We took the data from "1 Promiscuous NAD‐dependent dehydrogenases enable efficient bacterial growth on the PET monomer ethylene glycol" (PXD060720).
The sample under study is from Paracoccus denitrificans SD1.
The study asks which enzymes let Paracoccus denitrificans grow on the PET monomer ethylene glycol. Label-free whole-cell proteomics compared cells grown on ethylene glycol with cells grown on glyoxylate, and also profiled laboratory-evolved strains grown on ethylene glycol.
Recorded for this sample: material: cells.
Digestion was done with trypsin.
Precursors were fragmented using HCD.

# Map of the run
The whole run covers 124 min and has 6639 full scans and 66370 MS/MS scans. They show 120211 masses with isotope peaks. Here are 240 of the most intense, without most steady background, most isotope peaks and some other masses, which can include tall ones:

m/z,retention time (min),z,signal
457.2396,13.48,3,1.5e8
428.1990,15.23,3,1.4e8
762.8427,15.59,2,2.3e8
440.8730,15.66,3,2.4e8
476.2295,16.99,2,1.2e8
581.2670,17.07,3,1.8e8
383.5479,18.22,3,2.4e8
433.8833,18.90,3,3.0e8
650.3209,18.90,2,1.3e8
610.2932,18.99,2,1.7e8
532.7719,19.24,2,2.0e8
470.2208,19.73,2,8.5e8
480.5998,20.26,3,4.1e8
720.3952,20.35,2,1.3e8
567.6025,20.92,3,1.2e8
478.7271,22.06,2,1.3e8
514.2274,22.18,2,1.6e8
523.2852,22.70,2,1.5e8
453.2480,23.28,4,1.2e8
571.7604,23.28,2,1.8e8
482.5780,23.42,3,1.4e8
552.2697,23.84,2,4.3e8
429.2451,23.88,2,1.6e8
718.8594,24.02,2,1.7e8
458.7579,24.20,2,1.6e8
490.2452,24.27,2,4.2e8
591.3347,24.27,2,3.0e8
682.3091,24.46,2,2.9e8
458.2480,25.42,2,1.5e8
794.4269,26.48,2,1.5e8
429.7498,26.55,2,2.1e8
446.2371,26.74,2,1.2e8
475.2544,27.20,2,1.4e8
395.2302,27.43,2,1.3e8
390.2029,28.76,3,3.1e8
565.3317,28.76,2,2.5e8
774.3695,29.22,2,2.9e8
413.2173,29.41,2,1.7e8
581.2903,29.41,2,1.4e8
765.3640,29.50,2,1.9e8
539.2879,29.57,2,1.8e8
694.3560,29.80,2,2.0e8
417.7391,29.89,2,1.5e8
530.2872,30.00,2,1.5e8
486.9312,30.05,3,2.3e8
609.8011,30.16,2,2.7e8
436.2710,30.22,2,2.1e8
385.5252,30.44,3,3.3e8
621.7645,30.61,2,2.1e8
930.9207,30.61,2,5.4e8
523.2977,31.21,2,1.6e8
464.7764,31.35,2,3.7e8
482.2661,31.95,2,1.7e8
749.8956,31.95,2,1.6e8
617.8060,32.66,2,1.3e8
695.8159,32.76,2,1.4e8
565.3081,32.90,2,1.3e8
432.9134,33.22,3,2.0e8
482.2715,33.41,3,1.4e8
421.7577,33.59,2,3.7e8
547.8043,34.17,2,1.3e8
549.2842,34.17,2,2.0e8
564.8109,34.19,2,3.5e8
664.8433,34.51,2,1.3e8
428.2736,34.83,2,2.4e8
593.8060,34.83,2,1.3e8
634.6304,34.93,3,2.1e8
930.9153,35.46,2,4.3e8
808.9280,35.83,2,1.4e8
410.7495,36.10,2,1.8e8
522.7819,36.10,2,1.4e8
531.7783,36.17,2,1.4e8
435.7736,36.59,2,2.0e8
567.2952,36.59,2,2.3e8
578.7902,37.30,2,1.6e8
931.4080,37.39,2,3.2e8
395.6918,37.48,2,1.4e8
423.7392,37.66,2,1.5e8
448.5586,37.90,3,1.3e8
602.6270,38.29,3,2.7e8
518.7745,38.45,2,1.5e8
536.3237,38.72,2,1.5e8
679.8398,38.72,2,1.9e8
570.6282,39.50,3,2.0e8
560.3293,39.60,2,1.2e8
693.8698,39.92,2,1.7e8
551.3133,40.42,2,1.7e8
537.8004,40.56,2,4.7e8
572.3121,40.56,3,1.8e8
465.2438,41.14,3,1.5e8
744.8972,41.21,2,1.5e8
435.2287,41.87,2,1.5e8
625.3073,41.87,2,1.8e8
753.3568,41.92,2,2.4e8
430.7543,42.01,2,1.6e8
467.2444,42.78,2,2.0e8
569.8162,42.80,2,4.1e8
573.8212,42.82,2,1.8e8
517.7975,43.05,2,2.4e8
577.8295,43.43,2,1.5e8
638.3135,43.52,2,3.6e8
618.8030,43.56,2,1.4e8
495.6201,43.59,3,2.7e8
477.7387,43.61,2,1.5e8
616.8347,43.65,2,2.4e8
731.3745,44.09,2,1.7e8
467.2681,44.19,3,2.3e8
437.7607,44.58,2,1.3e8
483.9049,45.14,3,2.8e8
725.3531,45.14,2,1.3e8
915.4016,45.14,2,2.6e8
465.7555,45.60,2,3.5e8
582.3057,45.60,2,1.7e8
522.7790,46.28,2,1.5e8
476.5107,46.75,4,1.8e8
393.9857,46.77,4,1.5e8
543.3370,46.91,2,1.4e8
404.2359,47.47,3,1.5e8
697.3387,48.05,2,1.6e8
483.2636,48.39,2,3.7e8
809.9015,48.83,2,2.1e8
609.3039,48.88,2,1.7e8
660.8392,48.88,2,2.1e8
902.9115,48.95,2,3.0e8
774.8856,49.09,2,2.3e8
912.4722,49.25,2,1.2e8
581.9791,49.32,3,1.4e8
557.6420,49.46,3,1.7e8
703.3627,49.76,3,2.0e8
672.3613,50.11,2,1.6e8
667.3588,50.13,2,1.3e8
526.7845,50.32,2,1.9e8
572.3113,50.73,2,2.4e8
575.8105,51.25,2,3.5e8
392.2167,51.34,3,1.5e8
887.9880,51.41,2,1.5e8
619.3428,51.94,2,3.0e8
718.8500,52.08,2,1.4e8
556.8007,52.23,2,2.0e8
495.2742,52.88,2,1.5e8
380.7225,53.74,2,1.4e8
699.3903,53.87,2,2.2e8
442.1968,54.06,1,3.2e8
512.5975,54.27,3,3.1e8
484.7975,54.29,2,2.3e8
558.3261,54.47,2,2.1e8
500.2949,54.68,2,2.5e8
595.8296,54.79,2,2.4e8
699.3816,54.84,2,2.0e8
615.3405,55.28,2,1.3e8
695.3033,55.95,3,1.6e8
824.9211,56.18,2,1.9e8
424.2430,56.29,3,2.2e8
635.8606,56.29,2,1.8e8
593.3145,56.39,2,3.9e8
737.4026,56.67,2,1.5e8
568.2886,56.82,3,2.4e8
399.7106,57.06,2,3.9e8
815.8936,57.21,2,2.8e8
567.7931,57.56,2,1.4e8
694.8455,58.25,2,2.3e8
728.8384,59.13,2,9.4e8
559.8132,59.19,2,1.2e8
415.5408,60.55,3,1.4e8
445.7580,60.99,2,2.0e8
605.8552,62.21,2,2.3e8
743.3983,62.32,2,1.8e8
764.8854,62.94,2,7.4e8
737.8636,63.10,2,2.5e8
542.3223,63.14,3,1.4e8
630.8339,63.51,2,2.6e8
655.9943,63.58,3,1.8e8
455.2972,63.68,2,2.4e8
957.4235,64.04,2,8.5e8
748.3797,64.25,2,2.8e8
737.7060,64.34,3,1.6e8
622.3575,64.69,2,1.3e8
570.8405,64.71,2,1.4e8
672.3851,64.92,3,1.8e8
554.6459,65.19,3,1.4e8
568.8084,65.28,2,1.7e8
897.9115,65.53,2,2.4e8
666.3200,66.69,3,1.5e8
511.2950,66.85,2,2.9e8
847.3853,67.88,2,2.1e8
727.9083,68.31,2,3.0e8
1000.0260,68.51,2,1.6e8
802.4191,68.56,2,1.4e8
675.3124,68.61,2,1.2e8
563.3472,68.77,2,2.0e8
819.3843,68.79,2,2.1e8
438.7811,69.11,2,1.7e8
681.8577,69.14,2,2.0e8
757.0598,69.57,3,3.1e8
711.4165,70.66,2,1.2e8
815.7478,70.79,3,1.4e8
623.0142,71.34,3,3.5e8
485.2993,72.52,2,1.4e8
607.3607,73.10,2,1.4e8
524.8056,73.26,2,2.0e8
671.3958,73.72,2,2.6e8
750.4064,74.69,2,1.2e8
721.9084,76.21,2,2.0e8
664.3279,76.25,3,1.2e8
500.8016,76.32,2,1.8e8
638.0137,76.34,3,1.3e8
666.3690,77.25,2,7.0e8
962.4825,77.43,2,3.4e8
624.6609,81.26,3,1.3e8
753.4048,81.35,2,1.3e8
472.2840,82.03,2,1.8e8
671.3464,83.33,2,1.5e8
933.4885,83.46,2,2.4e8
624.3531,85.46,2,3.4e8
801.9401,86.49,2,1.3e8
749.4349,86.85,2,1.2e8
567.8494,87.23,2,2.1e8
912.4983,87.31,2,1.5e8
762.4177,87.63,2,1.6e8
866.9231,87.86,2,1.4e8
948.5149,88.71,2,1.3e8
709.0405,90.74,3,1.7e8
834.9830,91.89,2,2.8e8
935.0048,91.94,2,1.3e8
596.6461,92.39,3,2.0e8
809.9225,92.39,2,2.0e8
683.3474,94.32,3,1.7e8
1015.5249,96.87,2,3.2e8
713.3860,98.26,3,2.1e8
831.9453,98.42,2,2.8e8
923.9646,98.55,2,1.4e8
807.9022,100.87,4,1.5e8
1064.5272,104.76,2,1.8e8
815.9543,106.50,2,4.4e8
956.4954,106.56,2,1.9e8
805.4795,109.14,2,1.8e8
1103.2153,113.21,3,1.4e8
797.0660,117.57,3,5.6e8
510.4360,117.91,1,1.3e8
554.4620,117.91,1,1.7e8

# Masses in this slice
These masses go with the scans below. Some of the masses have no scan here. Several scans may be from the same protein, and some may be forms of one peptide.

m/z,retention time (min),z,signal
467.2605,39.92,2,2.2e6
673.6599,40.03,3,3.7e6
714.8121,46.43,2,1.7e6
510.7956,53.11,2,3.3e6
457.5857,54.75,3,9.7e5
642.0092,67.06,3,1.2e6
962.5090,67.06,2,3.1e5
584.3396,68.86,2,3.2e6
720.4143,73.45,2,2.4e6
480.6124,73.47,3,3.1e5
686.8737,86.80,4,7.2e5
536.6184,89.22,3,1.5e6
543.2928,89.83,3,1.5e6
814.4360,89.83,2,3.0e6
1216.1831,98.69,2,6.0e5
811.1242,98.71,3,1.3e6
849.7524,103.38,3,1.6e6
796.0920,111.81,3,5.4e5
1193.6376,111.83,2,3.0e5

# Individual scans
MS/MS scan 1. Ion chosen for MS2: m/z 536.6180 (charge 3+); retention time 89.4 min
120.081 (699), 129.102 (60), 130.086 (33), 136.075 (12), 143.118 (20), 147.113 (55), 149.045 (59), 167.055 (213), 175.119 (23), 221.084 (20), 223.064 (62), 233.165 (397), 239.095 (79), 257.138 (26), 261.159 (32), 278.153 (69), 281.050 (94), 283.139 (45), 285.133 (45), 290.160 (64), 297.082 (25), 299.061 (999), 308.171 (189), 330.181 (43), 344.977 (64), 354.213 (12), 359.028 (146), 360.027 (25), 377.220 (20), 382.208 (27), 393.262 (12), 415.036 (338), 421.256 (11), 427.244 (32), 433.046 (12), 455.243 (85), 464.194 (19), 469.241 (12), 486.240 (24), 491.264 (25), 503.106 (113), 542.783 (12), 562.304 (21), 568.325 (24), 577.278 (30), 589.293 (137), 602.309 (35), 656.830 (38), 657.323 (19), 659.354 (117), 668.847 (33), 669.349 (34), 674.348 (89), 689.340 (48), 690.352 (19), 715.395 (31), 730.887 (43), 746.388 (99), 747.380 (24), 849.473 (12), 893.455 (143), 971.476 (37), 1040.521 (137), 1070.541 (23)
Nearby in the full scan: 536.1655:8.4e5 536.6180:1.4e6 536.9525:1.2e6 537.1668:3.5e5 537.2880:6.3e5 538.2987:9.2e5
Explained peaks: 120.08 is F immonium, 129.10 is y1-H2O, 130.09 is y1-NH3, 147.11 is y1, 233.17 is a2, 261.16 is b2, 278.15 is y2, 283.14 is int PAN, 308.17 is int GLH, 330.18 is y6^2, 377.22 is y3, 382.21 is int PANV, 421.26 is int IGLH, 455.24 is int GLHF, 491.26 is y4, 562.30 is y5, 568.33 is b5, 589.29 is y10^2, 659.35 is y6, 674.35 is y12^2, 715.40 is b6, 730.89 is y13^2, 746.39 is y7, 893.46 is y8, 1040.52 is y9
Peptide call: FIGLHFFSPANVMK
Match probability: 99%
Source protein: 3-hydroxyacyl-CoA dehydrogenase (Pden_4792, A1BBF9)

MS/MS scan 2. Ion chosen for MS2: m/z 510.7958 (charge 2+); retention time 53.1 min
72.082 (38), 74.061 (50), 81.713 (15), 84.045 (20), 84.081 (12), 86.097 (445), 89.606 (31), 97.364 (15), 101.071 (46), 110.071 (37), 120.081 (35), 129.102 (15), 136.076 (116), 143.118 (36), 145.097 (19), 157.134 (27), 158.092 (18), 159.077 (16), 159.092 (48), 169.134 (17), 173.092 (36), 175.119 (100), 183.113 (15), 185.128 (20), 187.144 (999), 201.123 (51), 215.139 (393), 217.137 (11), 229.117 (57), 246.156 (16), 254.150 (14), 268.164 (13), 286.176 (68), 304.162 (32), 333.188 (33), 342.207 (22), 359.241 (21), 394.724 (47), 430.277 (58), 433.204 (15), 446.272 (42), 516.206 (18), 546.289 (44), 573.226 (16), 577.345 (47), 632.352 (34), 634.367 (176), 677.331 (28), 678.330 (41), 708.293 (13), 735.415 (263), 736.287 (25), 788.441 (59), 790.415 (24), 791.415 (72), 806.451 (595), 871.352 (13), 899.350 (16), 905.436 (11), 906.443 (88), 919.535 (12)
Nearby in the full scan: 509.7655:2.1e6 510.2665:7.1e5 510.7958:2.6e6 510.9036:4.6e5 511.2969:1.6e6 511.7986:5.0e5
Explained peaks: 74.06 is a1, 86.10 is L/I immonium, 120.08 is F immonium, 145.10 is int AT-CO, 157.13 is int LA-CO, 158.09 is y1-NH3, 159.08 is int TG, 173.09 is int AT, 175.12 is y1, 185.13 is int LA, 187.14 is a2, 215.14 is b2, 246.16 is y2, 268.16 is b3-H2O, 286.18 is b3, 359.24 is y3, 394.72 is y8-H2O^2, 430.28 is y4, 577.35 is y5, 634.37 is y6, 735.42 is y7, 788.44 is y8-H2O, 806.45 is y8, 919.54 is y9
Peptide call: TLATGFALAR
Match probability: 99%
Source protein: 3-hydroxyacyl-CoA dehydrogenase (Pden_4792, A1BBF9)
Apparently also in the isolation window: IDLMLEER [z=2] - 229.12 is b2, 304.16 is y2, 433.20 is y3, 546.29 is y4, 677.33 is y5, 790.42 is y6, 905.44 is y7

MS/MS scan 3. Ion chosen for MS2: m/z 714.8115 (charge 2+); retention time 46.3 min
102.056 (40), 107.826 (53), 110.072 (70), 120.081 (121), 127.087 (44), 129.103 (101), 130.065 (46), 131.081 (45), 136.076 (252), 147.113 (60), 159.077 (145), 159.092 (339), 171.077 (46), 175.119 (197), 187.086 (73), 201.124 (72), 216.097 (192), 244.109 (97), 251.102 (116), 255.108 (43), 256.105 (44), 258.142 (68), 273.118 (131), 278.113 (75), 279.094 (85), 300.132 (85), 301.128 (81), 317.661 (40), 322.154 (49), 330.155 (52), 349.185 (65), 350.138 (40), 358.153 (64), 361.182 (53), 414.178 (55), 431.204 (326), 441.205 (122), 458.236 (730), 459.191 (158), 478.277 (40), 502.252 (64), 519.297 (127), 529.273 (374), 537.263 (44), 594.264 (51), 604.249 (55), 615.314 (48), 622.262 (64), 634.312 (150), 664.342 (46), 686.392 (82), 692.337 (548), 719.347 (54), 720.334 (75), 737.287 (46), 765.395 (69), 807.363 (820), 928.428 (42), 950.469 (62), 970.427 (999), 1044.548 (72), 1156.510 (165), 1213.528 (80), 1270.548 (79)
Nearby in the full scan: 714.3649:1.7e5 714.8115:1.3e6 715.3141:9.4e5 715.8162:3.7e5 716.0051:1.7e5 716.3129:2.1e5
Explained peaks: 102.06 is E immonium, 131.08 is a2, 136.08 is Y immonium, 159.08 is b2, 159.09 is W immonium, 175.12 is y1, 216.10 is b3, 244.11 is int GW, 255.11 is b4-H2O, 273.12 is b4, 301.13 is int GGW, 358.15 is int GGGW, 361.18 is y3, 441.21 is y4-NH3, 458.24 is y4, 529.27 is y5, 594.26 is a6, 604.25 is b6-H2O, 622.26 is b6, 692.34 is y6, 737.29 is b7, 807.36 is y7, 970.43 is y8, 1156.51 is y9, 1213.53 is y10, 1270.55 is y11
Peptide call: TGGGWYDYAPGER
Match probability: 99%
Source protein: 3-hydroxyacyl-CoA dehydrogenase (Pden_4792, A1BBF9)

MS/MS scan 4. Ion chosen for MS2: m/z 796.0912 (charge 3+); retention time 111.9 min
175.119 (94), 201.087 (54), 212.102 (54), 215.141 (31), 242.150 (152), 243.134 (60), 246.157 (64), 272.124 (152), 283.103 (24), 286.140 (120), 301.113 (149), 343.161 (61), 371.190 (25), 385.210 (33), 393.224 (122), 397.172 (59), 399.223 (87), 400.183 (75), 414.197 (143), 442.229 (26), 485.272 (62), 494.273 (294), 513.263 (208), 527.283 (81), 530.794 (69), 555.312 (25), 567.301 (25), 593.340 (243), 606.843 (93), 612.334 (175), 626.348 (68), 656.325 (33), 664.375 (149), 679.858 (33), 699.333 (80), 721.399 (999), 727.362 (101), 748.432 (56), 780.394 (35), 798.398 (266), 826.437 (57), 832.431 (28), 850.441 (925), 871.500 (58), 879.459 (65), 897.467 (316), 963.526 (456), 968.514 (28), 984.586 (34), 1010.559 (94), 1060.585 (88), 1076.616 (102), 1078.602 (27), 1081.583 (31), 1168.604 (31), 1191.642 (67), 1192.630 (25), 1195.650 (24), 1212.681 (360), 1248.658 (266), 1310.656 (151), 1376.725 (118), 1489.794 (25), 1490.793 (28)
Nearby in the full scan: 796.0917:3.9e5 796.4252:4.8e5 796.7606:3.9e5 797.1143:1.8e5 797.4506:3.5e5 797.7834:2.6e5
Explained peaks: 175.12 is y1, 201.09 is int AE, 215.14 is int LE-CO, 242.15 is int IQ, 243.13 is int LE, 246.16 is y2, 272.12 is b3, 286.14 is int VDA, 301.11 is int QGD, 343.16 is b4, 371.19 is int EAGL, 385.21 is int GLVD, 393.22 is y3, 399.22 is int LVDA, 400.18 is b5, 414.20 is int IQGD, 485.27 is a6, 494.27 is y4, 513.26 is b6, 593.34 is y5, 612.33 is b7, 664.38 is y6, 679.86 is y13-H2O^2, 721.40 is y7, 727.36 is b8, 780.39 is b9-H2O, 798.40 is b9, 832.43 is y8-H2O, 850.44 is y8, 879.46 is b10-H2O, 897.47 is b10, 963.53 is y9, 1010.56 is b11, 1076.62 is y10, 1191.64 is y11, 1248.66 is y12, 1310.66 is b14, 1376.73 is y13, 1489.79 is y14, 1490.79 is y14 M+1
Peptide call: AAEAGLVDAVIQGDLLEGAVTFAR
Match probability: 99%
Source protein: 3-hydroxyacyl-CoA dehydrogenase (Pden_4792, A1BBF9)

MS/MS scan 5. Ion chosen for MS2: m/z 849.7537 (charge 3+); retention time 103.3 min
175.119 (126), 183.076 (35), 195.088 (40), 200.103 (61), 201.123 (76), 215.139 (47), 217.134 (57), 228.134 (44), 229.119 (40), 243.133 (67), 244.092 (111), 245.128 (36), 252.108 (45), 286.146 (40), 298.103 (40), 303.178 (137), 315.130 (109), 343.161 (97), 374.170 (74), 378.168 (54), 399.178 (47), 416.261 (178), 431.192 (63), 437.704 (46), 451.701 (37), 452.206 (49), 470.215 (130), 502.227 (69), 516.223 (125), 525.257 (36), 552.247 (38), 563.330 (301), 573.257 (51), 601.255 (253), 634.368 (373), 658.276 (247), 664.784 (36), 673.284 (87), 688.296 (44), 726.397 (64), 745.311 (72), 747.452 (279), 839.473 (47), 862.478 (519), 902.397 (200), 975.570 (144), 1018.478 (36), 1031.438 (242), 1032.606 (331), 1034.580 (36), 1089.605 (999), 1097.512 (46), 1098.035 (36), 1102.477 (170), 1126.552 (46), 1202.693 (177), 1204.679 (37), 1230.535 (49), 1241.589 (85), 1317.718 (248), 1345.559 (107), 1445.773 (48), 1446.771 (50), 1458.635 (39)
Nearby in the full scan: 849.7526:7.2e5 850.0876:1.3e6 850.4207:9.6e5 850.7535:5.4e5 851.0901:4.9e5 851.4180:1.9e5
Explained peaks: 175.12 is y1, 195.09 is b2, 200.10 is int AQ, 201.12 is int DL-CO, 217.13 is int PF-CO, 228.13 is int LGG, 229.12 is int DL, 244.09 is int QD, 245.13 is int PF, 252.11 is b3, 303.18 is y2, 315.13 is int AQD, 343.16 is int DLGG, 374.17 is int PFE, 378.17 is b8^2, 399.18 is b4, 416.26 is y3, 431.19 is int GPFE, 451.70 is b9^2, 452.21 is b5-H2O, 470.22 is b5, 516.22 is b10^2, 563.33 is y4, 573.26 is a6, 601.26 is b6, 634.37 is y5, 658.28 is b7, 673.28 is b13^2, 688.30 is int PFEAQD, 747.45 is y6, 862.48 is y7, 902.40 is b9, 975.57 is y8, 1031.44 is b10, 1089.61 is y10, 1102.48 is b11, 1202.69 is y11, 1230.54 is b12, 1317.72 is y12, 1345.56 is b13, 1445.77 is y13, 1446.77 is y13 M+1, 1458.64 is b14
Peptide call: GHGFAMGPFEAQDLGGLDIAFLQR
Match probability: 99%
Source protein: 3-hydroxyacyl-CoA dehydrogenase (Pden_4792, A1BBF9)

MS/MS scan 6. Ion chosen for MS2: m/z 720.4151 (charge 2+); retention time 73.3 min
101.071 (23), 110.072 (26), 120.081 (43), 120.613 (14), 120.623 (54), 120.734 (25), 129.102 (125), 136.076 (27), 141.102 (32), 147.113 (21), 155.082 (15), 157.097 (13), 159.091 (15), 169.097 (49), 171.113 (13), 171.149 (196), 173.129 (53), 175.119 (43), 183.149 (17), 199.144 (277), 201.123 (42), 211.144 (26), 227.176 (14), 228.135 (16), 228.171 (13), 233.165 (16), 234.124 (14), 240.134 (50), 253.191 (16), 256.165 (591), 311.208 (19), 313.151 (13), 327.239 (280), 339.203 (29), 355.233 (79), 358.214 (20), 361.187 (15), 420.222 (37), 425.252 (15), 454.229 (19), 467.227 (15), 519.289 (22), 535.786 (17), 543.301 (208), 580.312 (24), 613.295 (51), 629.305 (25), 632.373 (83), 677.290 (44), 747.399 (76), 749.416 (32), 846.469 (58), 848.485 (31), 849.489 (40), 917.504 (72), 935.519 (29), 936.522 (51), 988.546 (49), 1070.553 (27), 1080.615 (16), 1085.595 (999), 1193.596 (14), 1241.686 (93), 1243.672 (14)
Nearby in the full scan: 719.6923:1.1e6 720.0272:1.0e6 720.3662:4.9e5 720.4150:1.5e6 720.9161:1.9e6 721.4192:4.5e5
Explained peaks: 129.10 is int VG-CO, 141.10 is int PA-CO, 157.10 is int VG, 169.10 is int PA, 171.11 is int AV, 171.15 is a2, 173.13 is int VT-CO, 175.12 is y1, 199.14 is b2, 201.12 is int VT, 228.17 is a3, 240.13 is int PAA, 256.17 is b3, 327.24 is a4, 339.20 is int VPAA, 355.23 is b4, 420.22 is y4, 454.23 is int PAAVD, 519.29 is y5, 543.30 is y11^2, 632.37 is y6, 747.40 is y7, 846.47 is y8, 917.50 is y9, 988.55 is y10, 1085.60 is y11, 1241.69 is y13
Peptide call: VVGVPAAVDLVTSGR
Match probability: 99%
Source protein: 3-hydroxyacyl-CoA dehydrogenase (Pden_4792, A1BBF9)

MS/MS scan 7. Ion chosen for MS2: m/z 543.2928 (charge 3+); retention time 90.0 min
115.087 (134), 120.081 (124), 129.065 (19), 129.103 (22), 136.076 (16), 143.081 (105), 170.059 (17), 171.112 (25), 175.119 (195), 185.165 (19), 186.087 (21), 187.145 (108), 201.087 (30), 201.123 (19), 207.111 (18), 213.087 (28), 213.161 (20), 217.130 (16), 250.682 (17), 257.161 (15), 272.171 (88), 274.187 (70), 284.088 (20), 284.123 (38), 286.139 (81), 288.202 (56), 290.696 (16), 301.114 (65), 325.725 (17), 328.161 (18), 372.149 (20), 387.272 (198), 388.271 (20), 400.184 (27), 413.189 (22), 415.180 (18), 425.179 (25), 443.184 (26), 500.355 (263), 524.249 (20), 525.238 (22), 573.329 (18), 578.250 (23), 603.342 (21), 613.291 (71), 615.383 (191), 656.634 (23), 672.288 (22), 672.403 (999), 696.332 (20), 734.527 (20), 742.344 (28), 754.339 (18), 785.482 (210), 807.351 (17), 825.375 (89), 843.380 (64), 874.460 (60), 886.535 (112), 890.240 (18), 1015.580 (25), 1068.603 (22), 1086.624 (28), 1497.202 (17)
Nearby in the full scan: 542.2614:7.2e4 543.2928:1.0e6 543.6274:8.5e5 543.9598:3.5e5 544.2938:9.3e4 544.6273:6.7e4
Explained peaks: 115.09 is a2, 129.07 is int AG, 143.08 is b2, 171.11 is int VA, 175.12 is y1, 185.17 is int LV-CO, 186.09 is int GQ, 201.09 is int AE, 213.16 is int LV, 250.68 is y4^2, 257.16 is y2-NH3, 274.19 is y2, 286.14 is int DVA, 301.11 is int GQD, 328.16 is b4, 372.15 is int AGQD, 387.27 is y3, 400.18 is int GQDV, 415.18 is int DVAE, 425.18 is b5-H2O, 443.18 is b5, 500.36 is y4, 524.25 is b6-H2O, 613.29 is b7, 615.38 is y5, 672.40 is y6, 742.34 is b8, 785.48 is y7, 825.38 is b9-H2O, 843.38 is b9, 886.54 is y8, 1015.58 is y9, 1068.60 is y10-H2O, 1086.62 is y10
Peptide call: AAGQDVAETLGDILVR
Match probability: 99%
Source protein: 3-hydroxyacyl-CoA dehydrogenase (Pden_4792, A1BBF9)

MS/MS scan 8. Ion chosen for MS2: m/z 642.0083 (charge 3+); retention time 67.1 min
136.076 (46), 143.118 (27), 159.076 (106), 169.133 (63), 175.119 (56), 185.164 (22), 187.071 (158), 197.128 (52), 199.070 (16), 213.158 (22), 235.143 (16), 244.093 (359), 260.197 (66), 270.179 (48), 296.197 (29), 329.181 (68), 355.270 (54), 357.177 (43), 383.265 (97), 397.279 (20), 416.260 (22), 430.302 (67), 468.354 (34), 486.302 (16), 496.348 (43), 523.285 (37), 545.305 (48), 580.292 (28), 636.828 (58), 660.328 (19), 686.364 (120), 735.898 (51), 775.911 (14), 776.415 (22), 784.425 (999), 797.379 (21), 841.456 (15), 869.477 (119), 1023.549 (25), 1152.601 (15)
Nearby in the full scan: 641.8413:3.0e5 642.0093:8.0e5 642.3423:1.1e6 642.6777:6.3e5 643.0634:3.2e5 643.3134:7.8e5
Explained peaks: 159.08 is a2, 169.13 is int PV-CO, 175.12 is y1, 185.16 is int VL-CO, 187.07 is b2, 197.13 is int PV, 213.16 is int VL, 244.09 is b3, 296.20 is int PVV, 329.18 is a4, 357.18 is b4, 416.26 is y4, 545.31 is y5, 580.29 is y10^2, 636.83 is y11^2, 660.33 is y6, 686.36 is y12^2, 735.90 is y13^2, 775.91 is y14-NH3^2, 776.42 is y14-NH3^2 M+1, 784.43 is y14^2, 869.48 is y16^2
Peptide call: DAGLPVVLVERDDEAVAR
Match probability: 99%
Source protein: 3-hydroxyacyl-CoA dehydrogenase (Pden_4792, A1BBF9)

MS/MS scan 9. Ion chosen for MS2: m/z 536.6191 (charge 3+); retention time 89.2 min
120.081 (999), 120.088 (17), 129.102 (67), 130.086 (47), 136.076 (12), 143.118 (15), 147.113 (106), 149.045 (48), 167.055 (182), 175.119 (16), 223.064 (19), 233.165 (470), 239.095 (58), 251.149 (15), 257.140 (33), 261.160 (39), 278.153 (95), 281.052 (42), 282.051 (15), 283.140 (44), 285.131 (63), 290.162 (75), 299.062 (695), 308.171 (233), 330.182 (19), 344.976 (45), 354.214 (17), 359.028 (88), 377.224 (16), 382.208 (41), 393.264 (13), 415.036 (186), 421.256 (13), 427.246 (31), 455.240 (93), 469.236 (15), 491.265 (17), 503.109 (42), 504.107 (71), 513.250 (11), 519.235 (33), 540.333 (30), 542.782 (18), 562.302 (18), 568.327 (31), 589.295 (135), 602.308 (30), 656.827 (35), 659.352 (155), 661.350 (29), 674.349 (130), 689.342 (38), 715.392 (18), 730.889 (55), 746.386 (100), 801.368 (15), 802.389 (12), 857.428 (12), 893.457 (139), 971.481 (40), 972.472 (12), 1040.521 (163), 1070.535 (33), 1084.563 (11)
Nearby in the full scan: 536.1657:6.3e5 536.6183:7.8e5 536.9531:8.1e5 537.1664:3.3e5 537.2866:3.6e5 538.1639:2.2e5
The same precursor as scan 1 and at about the same time. Recurring here: that scan's y6, y6^2, y7, y8, y9, y10^2, y12^2 and y13^2.
Explained peaks: 120.08 is F immonium, 129.10 is y1-H2O, 130.09 is y1-NH3, 147.11 is y1, 233.17 is a2, 251.15 is int LH, 261.16 is b2, 278.15 is y2, 283.14 is int PAN, 308.17 is int GLH, 330.18 is y6^2, 377.22 is y3, 382.21 is int PANV, 421.26 is int IGLH, 455.24 is int GLHF, 491.27 is y4, 513.25 is int PANVM, 519.24 is int HFFS, 540.33 is a5, 562.30 is y5, 568.33 is b5, 589.30 is y10^2, 659.35 is y6, 674.35 is y12^2, 715.39 is b6, 730.89 is y13^2, 746.39 is y7, 893.46 is y8, 1040.52 is y9
Peptide call: FIGLHFFSPANVMK
Match probability: 99%
Source protein: 3-hydroxyacyl-CoA dehydrogenase (Pden_4792, A1BBF9)

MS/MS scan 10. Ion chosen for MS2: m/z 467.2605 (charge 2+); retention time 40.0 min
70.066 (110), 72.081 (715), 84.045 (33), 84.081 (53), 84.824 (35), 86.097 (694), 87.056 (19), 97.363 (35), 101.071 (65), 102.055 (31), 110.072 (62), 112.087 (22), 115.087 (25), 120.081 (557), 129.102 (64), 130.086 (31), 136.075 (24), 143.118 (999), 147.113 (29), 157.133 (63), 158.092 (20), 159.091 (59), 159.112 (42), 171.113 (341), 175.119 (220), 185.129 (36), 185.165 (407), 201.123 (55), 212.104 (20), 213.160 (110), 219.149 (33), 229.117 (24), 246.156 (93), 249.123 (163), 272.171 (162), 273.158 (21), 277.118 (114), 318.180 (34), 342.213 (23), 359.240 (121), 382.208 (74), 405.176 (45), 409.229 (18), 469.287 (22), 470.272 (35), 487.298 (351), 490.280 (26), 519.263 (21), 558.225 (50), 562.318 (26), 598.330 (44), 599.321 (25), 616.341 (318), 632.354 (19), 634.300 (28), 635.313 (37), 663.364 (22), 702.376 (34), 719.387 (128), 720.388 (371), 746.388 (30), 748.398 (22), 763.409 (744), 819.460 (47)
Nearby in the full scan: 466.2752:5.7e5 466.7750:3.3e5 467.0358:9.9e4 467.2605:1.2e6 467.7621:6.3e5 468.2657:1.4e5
Explained peaks: 72.08 is V immonium, 84.05 is E-H2O immonium, 86.10 is L/I immonium, 101.07 is Q immonium, 102.06 is E immonium, 112.09 is R-NH3 immonium, 120.08 is F immonium, 143.12 is a2, 157.13 is int LA-CO, 158.09 is y1-NH3, 171.11 is b2, 175.12 is y1, 185.13 is int LA, 246.16 is y2, 249.12 is int FE-CO, 277.12 is int FE, 318.18 is b3, 342.21 is y3-NH3, 359.24 is y3, 382.21 is y6^2, 405.18 is int FEQ, 469.29 is y4-H2O, 470.27 is y4-NH3, 487.30 is y4, 598.33 is y5-H2O, 616.34 is y5, 746.39 is y6-NH3, 763.41 is y6
Peptide call: AVFEQLAR
Match probability: 99%
Source protein: 3-hydroxyacyl-CoA dehydrogenase (Pden_4792, A1BBF9)

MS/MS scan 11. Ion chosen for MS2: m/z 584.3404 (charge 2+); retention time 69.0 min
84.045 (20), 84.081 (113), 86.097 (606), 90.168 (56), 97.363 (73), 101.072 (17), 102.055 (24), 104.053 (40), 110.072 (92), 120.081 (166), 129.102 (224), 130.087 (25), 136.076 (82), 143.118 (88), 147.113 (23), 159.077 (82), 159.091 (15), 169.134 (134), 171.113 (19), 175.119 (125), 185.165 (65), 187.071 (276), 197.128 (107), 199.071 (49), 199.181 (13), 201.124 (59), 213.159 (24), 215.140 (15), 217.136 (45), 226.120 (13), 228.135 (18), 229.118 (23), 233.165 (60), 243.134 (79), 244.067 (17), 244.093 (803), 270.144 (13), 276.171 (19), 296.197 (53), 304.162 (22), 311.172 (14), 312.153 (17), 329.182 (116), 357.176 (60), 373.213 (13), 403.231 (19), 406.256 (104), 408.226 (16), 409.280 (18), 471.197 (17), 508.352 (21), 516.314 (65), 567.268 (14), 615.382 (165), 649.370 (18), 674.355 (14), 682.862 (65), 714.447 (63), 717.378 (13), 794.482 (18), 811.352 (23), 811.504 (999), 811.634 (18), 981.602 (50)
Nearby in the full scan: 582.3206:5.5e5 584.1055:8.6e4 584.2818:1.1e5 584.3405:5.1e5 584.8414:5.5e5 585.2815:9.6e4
Relative to scan 8, this peptide measures about 756.34 Da lighter. The peaks in common include that scan's b2, b3, b4 and y1. Moved by the same mass, divided by the ion's charge: that scan's y14^2 to 406.26 (y7^2 here).
Explained peaks: 84.05 is E-H2O immonium, 86.10 is L/I immonium, 102.06 is E immonium, 143.12 is int GL-CO, 159.08 is a2, 169.13 is int PV-CO, 171.11 is int GL, 175.12 is y1, 185.17 is int VL-CO, 187.07 is b2, 197.13 is int PV, 201.12 is int VE-CO, 213.16 is int VL, 229.12 is int VE, 244.09 is b3, 296.20 is int PVV, 304.16 is y2, 329.18 is a4, 357.18 is b4, 403.23 is y3, 406.26 is y7^2, 409.28 is int LPVV, 508.35 is int PVVLV, 516.31 is y4, 615.38 is y5, 714.45 is y6, 794.48 is y7-NH3, 811.50 is y7, 981.60 is y9
Peptide call: DAGLPVVLVER
Match probability: 99%
Source protein: 3-hydroxyacyl-CoA dehydrogenase (Pden_4792, A1BBF9)

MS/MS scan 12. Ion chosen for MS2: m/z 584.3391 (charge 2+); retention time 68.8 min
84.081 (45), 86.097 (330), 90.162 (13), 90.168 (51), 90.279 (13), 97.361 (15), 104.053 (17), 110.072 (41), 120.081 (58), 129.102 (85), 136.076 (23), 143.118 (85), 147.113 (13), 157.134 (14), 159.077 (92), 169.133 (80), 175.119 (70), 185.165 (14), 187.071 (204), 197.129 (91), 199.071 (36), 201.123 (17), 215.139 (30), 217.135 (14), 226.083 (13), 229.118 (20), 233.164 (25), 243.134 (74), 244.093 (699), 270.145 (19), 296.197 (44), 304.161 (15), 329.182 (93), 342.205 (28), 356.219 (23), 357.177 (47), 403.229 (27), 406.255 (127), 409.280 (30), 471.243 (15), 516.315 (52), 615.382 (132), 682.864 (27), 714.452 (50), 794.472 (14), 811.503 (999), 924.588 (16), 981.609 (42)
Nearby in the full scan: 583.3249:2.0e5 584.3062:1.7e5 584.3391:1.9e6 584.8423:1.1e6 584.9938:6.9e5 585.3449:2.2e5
Same precursor as scan 11 and at about the same time. The peaks in common include scan 11's y2, y3, y4, y5, y6, y7, y7^2 and y9.
Explained peaks: 86.10 is L/I immonium, 159.08 is a2, 169.13 is int PV-CO, 175.12 is y1, 187.07 is b2, 197.13 is int PV, 201.12 is int VE-CO, 226.08 is b3-H2O, 229.12 is int VE, 244.09 is b3, 296.20 is int PVV, 304.16 is y2, 329.18 is a4, 342.21 is int LVE, 357.18 is b4, 403.23 is y3, 406.26 is y7^2, 409.28 is int LPVV, 516.32 is y4, 615.38 is y5, 714.45 is y6, 794.47 is y7-NH3, 811.50 is y7, 924.59 is y8, 981.61 is y9
Peptide call: DAGLPVVLVER
Match probability: 99%
Source protein: 3-hydroxyacyl-CoA dehydrogenase (Pden_4792, A1BBF9)

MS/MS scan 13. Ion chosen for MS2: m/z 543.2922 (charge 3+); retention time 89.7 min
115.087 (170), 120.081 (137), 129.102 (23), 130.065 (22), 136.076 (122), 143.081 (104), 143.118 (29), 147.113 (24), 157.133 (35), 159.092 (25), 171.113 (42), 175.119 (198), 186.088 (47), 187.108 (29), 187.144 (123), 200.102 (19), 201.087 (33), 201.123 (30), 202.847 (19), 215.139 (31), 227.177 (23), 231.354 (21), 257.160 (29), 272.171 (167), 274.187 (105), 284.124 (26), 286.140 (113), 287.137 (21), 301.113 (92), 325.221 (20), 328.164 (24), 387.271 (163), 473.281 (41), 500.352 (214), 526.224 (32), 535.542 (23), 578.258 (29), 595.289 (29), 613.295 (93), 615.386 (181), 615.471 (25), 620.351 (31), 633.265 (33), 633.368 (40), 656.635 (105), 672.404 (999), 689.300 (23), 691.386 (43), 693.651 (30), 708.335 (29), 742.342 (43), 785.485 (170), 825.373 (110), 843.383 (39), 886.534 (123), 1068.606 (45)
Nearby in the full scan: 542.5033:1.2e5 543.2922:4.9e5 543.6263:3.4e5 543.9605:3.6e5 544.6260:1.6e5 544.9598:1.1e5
Same precursor as scan 7 and at about the same time. Shared peaks include scan 7's y1, y2, y3, y4, y5, y6, y7 and y8.
Explained peaks: 115.09 is a2, 143.08 is b2, 143.12 is int VA-CO, 171.11 is int VA, 175.12 is y1, 186.09 is int GQ, 187.14 is int TL-CO, 200.10 is b3, 201.09 is int AE, 215.14 is int TL, 227.18 is int IL, 257.16 is y2-NH3, 274.19 is y2, 286.14 is int DVA, 301.11 is int GQD, 328.16 is b4, 387.27 is y3, 500.35 is y4, 595.29 is b7-H2O, 613.30 is b7, 615.39 is y5, 672.40 is y6, 742.34 is b8, 785.49 is y7, 825.37 is b9-H2O, 843.38 is b9, 886.53 is y8, 1068.61 is y10-H2O
Peptide call: AAGQDVAETLGDILVR
Match probability: 99%
Source protein: 3-hydroxyacyl-CoA dehydrogenase (Pden_4792, A1BBF9)

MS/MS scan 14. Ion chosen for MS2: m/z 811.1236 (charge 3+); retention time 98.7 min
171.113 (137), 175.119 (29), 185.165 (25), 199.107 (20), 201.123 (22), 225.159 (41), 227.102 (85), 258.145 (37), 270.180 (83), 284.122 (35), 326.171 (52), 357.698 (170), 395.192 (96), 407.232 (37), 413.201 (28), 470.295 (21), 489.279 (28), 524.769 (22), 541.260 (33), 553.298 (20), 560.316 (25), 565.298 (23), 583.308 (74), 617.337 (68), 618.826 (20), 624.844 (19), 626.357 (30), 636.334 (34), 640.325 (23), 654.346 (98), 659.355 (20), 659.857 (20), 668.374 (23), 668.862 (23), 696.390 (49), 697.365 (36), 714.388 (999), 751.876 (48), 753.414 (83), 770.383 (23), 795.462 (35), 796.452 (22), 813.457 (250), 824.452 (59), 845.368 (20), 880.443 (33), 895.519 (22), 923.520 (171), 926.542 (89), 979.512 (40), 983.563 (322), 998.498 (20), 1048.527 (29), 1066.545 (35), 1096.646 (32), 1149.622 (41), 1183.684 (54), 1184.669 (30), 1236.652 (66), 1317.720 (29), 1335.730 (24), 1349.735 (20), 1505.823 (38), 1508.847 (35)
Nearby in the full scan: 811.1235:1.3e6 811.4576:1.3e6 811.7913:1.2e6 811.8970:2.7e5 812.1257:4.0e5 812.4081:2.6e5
Explained peaks: 171.11 is b2, 175.12 is y1, 199.11 is int PE-CO, 201.12 is int SL, 227.10 is int PE, 258.15 is int SLG, 270.18 is b3, 284.12 is int PDA, 326.17 is int PEV, 357.70 is y8^2, 407.23 is y9^2, 413.20 is int PEVS, 489.28 is y5, 541.26 is int PDASLG, 553.30 is b6, 560.32 is y6, 583.31 is int PEVSLG, 617.34 is y7, 640.33 is b7, 697.37 is y8-NH3, 714.39 is y8, 753.41 is b8, 813.46 is y9, 895.52 is a10, 923.52 is b10, 926.54 is y10, 983.56 is y11, 1096.65 is y12, 1149.62 is b12, 1183.68 is y13, 1505.82 is b16, 1508.85 is y16
Peptide call: VAVPDASLGLPEVSLGIVPGAGGTVR
Match probability: 99%
Source protein: 3-hydroxyacyl-CoA dehydrogenase (Pden_4792, A1BBF9)

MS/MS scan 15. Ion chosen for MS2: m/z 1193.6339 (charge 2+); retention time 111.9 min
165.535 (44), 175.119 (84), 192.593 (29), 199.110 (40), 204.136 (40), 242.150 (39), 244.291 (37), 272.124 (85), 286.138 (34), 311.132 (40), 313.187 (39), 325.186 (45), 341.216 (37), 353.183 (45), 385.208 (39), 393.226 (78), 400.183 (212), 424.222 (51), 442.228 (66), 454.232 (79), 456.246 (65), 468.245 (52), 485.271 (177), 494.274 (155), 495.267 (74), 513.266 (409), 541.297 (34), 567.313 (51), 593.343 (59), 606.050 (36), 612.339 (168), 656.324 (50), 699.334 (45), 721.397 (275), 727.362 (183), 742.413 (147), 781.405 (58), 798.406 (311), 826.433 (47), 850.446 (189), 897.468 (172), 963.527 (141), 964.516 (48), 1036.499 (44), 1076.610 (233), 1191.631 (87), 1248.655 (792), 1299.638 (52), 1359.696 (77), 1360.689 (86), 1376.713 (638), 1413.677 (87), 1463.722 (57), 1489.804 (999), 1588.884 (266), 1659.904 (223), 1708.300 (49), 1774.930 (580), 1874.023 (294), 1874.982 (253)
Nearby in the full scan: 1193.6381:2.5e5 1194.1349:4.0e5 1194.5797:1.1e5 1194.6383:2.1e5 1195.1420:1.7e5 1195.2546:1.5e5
The same neutral mass as scan 4, in a different charge state and at about the same time. The peaks in common include that scan's y7, y8, y9, y10, y11, y12, y13 and y14.
Explained peaks: 175.12 is y1, 242.15 is int IQ, 272.12 is b3, 286.14 is int VDA, 341.22 is int VIQ, 385.21 is int GLVD, 393.23 is y3, 400.18 is b5, 485.27 is a6, 494.27 is y4, 513.27 is b6, 593.34 is y5, 612.34 is b7, 721.40 is y7, 727.36 is b8, 798.41 is b9, 850.45 is y8, 897.47 is b10, 963.53 is y9, 1076.61 is y10, 1191.63 is y11, 1248.66 is y12, 1359.70 is y13-NH3, 1360.69 is y13-NH3 M+1, 1376.71 is y13, 1489.80 is y14, 1588.88 is y15, 1659.90 is y16, 1774.93 is y17, 1874.02 is y18, 1874.98 is b20-H2O
Peptide call: AAEAGLVDAVIQGDLLEGAVTFAR
Match probability: 99%
Source protein: 3-hydroxyacyl-CoA dehydrogenase (Pden_4792, A1BBF9)

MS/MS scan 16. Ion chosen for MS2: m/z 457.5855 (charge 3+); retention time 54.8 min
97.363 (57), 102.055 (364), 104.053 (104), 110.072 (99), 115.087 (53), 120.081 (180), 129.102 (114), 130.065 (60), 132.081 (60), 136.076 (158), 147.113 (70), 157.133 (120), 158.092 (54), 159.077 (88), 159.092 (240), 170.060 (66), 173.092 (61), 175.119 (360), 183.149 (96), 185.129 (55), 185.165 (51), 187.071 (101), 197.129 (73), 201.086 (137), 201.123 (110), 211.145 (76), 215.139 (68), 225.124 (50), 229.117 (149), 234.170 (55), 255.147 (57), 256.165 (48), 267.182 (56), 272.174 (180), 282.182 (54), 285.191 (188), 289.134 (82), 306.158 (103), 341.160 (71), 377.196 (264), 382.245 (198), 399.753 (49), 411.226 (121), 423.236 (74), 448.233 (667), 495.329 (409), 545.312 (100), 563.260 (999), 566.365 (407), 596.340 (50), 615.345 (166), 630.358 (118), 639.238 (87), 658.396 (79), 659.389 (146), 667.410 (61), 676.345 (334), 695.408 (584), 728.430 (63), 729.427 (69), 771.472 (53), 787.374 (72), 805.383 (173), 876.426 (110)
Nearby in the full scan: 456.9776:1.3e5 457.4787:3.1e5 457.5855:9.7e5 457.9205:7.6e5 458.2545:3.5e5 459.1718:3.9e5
Explained peaks: 102.06 is E immonium, 104.05 is M immonium, 157.13 is int IA-CO, 158.09 is y1-NH3, 159.08 is int DA-CO, 173.09 is int AE-CO, 175.12 is y1, 183.15 is int PI-CO, 185.13 is int IA, 187.07 is int DA, 197.13 is int VP, 201.09 is int AE, 201.12 is int ID-CO, 211.15 is int PI, 229.12 is int ID, 267.18 is b3-H2O, 282.18 is int PIA, 285.19 is b3, 289.13 is y2-NH3, 306.16 is y2, 377.20 is y3, 382.25 is b4, 411.23 is int PIAE, 448.23 is y4, 495.33 is b5, 563.26 is y5, 566.37 is b6, 667.41 is a7, 676.35 is y6, 695.41 is b7, 787.37 is y7-H2O, 805.38 is y7, 876.43 is y8
Peptide call: KGVPIAEIDAAMR
Match probability: 99%
Source protein: 3-hydroxyacyl-CoA dehydrogenase (Pden_4792, A1BBF9)

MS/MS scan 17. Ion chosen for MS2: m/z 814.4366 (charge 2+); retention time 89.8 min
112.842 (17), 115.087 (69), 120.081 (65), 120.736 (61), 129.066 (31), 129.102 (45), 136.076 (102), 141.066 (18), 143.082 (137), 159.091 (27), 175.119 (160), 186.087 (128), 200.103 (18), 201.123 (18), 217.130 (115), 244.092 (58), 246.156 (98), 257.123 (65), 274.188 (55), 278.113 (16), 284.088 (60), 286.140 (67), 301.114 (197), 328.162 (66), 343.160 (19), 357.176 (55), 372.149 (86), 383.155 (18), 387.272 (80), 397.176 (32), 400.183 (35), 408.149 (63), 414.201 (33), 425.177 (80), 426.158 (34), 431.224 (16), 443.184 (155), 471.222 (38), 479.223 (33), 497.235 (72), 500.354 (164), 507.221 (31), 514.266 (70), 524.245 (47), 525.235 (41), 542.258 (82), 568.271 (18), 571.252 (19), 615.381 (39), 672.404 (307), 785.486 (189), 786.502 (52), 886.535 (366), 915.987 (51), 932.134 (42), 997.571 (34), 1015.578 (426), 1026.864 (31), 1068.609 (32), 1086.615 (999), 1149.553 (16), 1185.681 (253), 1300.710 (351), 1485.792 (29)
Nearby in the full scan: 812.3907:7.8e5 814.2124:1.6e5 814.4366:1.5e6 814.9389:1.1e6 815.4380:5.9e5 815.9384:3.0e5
The same neutral mass as scan 7, in a different charge state and at about the same time. The peaks in common include that scan's y3, y4, y5, y6, y7, y8, y9 and y10.
Explained peaks: 115.09 is a2, 129.07 is int AG, 143.08 is b2, 175.12 is y1, 186.09 is int GQ, 200.10 is b3, 244.09 is int QD, 257.12 is int AGQ, 274.19 is y2, 286.14 is int DVA, 301.11 is int GQD, 328.16 is b4, 343.16 is int QDV, 372.15 is int AGQD, 387.27 is y3, 400.18 is int GQDV, 414.20 is int QDVA, 425.18 is b5-H2O, 426.16 is b5-NH3, 443.18 is b5, 500.35 is y4, 514.27 is a6, 524.25 is b6-H2O, 525.24 is b6-NH3, 542.26 is b6, 615.38 is y5, 672.40 is y6, 785.49 is y7, 886.54 is y8, 997.57 is y9-H2O, 1015.58 is y9, 1068.61 is y10-H2O, 1086.62 is y10, 1185.68 is y11, 1300.71 is y12, 1485.79 is y14
Peptide call: AAGQDVAETLGDILVR
Match probability: 99%
Source protein: 3-hydroxyacyl-CoA dehydrogenase (Pden_4792, A1BBF9)

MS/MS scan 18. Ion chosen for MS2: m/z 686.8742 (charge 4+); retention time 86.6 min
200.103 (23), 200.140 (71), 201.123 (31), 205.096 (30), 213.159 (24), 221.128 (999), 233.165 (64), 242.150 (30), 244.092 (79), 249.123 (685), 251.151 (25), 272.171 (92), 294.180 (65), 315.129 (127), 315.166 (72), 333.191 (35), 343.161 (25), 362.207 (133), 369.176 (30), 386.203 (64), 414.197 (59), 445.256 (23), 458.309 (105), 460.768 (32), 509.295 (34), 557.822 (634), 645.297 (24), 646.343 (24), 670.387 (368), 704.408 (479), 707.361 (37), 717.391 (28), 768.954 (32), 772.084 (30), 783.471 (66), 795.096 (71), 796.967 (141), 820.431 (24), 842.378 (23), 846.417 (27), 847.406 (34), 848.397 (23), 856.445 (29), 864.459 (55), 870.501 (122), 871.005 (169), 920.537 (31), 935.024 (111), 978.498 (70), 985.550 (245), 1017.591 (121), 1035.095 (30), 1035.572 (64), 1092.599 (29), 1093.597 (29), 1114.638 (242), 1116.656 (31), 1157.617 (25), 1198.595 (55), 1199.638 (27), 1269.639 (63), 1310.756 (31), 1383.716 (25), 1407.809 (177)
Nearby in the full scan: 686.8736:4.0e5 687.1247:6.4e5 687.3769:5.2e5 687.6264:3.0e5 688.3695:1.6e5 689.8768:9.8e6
Explained peaks: 200.10 is int AGA, 201.12 is int VT, 205.10 is int FG, 213.16 is int LV, 221.13 is a2, 242.15 is int IAG, 244.09 is int GAD, 249.12 is b2, 251.15 is int HL, 294.18 is int PPV, 315.13 is int AGAD, 333.19 is int FGK, 343.16 is int GADV, 362.21 is b3, 445.26 is int PPHL, 458.31 is y4, 460.77 is y8^2, 509.30 is y9^2, 557.82 is y10^2, 670.39 is y6, 704.41 is y13^2, 783.47 is y7, 795.10 is y23^3, 796.97 is y15^2, 864.46 is b17^2, 870.50 is y16^2, 871.01 is y16^2 M+1, 920.54 is y8, 935.02 is y17^2, 985.55 is y18^2, 1017.59 is y9, 1092.60 is y20^2, 1114.64 is y10, 1310.76 is y12, 1407.81 is y13
Peptide call: TFIAGADVTEFGKPPVPPHLPDLVAR
Match probability: 99%
Source protein: 3-hydroxyacyl-CoA dehydrogenase (Pden_4792, A1BBF9)

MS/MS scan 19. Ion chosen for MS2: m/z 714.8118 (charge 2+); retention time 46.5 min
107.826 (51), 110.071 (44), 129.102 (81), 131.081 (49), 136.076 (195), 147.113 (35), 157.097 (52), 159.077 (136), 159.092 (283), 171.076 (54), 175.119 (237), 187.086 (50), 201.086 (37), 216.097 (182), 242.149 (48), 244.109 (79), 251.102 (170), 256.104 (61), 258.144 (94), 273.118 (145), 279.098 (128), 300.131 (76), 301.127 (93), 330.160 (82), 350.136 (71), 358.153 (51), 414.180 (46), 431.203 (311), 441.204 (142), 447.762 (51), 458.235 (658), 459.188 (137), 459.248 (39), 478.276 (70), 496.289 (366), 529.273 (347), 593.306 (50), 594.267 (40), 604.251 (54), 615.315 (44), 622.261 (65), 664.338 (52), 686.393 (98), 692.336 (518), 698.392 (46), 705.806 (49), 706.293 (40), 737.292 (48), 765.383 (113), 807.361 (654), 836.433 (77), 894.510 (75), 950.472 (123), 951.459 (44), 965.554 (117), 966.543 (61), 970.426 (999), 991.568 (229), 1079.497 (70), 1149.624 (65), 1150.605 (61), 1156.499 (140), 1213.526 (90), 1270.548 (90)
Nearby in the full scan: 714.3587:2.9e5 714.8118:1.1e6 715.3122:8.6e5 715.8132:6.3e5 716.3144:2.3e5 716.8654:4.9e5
Same precursor as scan 3 and at about the same time. Shared peaks include scan 3's y4, y5, y6, y7, y8, y9, y10 and y11.
Explained peaks: 131.08 is a2, 136.08 is Y immonium, 159.08 is b2, 159.09 is W immonium, 175.12 is y1, 216.10 is b3, 244.11 is int GW, 251.10 is int YD-CO, 273.12 is b4, 279.10 is int YD, 301.13 is int GGW, 350.14 is int DYA, 358.15 is int GGGW, 458.24 is y4, 529.27 is y5, 594.27 is a6, 604.25 is b6-H2O, 622.26 is b6, 692.34 is y6, 705.81 is parent-H2O^2, 706.29 is parent-NH3^2, 737.29 is b7, 807.36 is y7, 970.43 is y8, 1156.50 is y9, 1213.53 is y10, 1270.55 is y11
Peptide call: TGGGWYDYAPGER
Match probability: 99%
Source protein: 3-hydroxyacyl-CoA dehydrogenase (Pden_4792, A1BBF9)

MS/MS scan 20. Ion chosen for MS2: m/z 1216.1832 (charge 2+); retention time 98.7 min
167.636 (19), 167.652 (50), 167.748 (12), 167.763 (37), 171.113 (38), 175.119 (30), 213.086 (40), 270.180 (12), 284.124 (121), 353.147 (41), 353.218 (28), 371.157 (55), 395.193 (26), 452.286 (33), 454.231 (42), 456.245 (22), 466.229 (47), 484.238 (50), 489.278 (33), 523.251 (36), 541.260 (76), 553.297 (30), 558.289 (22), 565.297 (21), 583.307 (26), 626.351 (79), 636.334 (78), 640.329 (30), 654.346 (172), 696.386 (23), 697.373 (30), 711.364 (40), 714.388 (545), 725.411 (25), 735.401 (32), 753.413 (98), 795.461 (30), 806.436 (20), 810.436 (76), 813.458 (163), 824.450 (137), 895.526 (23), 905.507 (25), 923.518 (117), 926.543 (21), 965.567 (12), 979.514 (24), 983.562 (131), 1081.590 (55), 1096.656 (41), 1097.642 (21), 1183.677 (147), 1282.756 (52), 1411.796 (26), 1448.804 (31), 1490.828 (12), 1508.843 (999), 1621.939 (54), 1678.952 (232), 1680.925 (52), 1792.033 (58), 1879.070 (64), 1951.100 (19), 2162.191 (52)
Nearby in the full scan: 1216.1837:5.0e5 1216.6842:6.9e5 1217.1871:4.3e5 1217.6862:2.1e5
Same neutral mass as scan 14, in a different charge state and at about the same time. The peaks in common include scan 14's y5, y8, y9, y10, y11, y12, y13 and y16.
Explained peaks: 171.11 is b2, 175.12 is y1, 213.09 is int PD, 270.18 is b3, 284.12 is int PDA, 371.16 is int PDAS, 484.24 is int PDASL, 489.28 is y5, 541.26 is int PDASLG, 553.30 is b6, 583.31 is int PEVSLG, 640.33 is b7, 696.39 is y8-H2O, 714.39 is y8, 735.40 is b8-H2O, 753.41 is b8, 810.44 is b9, 813.46 is y9, 895.53 is a10, 905.51 is b10-H2O, 923.52 is b10, 926.54 is y10, 983.56 is y11, 1081.59 is y23^2, 1096.66 is y12, 1183.68 is y13, 1282.76 is y14, 1411.80 is y15, 1448.80 is b15, 1490.83 is y16-H2O, 1508.84 is y16, 1621.94 is y17, 1678.95 is y18, 1792.03 is y19, 1879.07 is y20, 2162.19 is y23
Peptide call: VAVPDASLGLPEVSLGIVPGAGGTVR
Match probability: 99%
Source protein: 3-hydroxyacyl-CoA dehydrogenase (Pden_4792, A1BBF9)

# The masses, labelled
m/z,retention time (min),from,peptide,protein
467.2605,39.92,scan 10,AVFEQLAR,3-hydroxyacyl-CoA dehydrogenase (A1BBF9)
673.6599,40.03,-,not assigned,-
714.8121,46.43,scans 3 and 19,TGGGWYDYAPGER,3-hydroxyacyl-CoA dehydrogenase (A1BBF9)
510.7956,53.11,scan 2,TLATGFALAR,3-hydroxyacyl-CoA dehydrogenase (A1BBF9)
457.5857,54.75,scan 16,KGVPIAEIDAAMR,3-hydroxyacyl-CoA dehydrogenase (A1BBF9)
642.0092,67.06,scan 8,DAGLPVVLVERDDEAVAR,3-hydroxyacyl-CoA dehydrogenase (A1BBF9)
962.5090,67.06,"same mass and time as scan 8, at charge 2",DAGLPVVLVERDDEAVAR,3-hydroxyacyl-CoA dehydrogenase (A1BBF9)
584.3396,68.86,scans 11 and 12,DAGLPVVLVER,3-hydroxyacyl-CoA dehydrogenase (A1BBF9)
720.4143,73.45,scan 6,VVGVPAAVDLVTSGR,3-hydroxyacyl-CoA dehydrogenase (A1BBF9)
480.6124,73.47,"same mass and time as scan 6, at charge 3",VVGVPAAVDLVTSGR,3-hydroxyacyl-CoA dehydrogenase (A1BBF9)
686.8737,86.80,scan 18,TFIAGADVTEFGKPPVPPHLPDLVAR,3-hydroxyacyl-CoA dehydrogenase (A1BBF9)
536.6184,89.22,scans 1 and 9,FIGLHFFSPANVMK,3-hydroxyacyl-CoA dehydrogenase (A1BBF9)
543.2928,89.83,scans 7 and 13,AAGQDVAETLGDILVR,3-hydroxyacyl-CoA dehydrogenase (A1BBF9)
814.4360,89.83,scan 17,AAGQDVAETLGDILVR,3-hydroxyacyl-CoA dehydrogenase (A1BBF9)
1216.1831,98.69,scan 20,VAVPDASLGLPEVSLGIVPGAGGTVR,3-hydroxyacyl-CoA dehydrogenase (A1BBF9)
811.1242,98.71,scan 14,VAVPDASLGLPEVSLGIVPGAGGTVR,3-hydroxyacyl-CoA dehydrogenase (A1BBF9)
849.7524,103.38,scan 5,GHGFAMGPFEAQDLGGLDIAFLQR,3-hydroxyacyl-CoA dehydrogenase (A1BBF9)
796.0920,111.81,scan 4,AAEAGLVDAVIQGDLLEGAVTFAR,3-hydroxyacyl-CoA dehydrogenase (A1BBF9)
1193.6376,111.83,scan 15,AAEAGLVDAVIQGDLLEGAVTFAR,3-hydroxyacyl-CoA dehydrogenase (A1BBF9)

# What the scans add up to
- Scans 1, 2, 3, 4, 5, 6, 7, 8, 9, 10, 11, 12, 13, 14, 15, 16, 17, 18, 19 and 20: 13 peptides of 3-hydroxyacyl-CoA dehydrogenase (Pden_4792, A1BBF9). These scans cover residues 56-81, 112-137, 141-155, 162-185, 309-326, 384-391, 421-434, 448-457, 491-527, 532-547 and 555-567 of its 646 residues.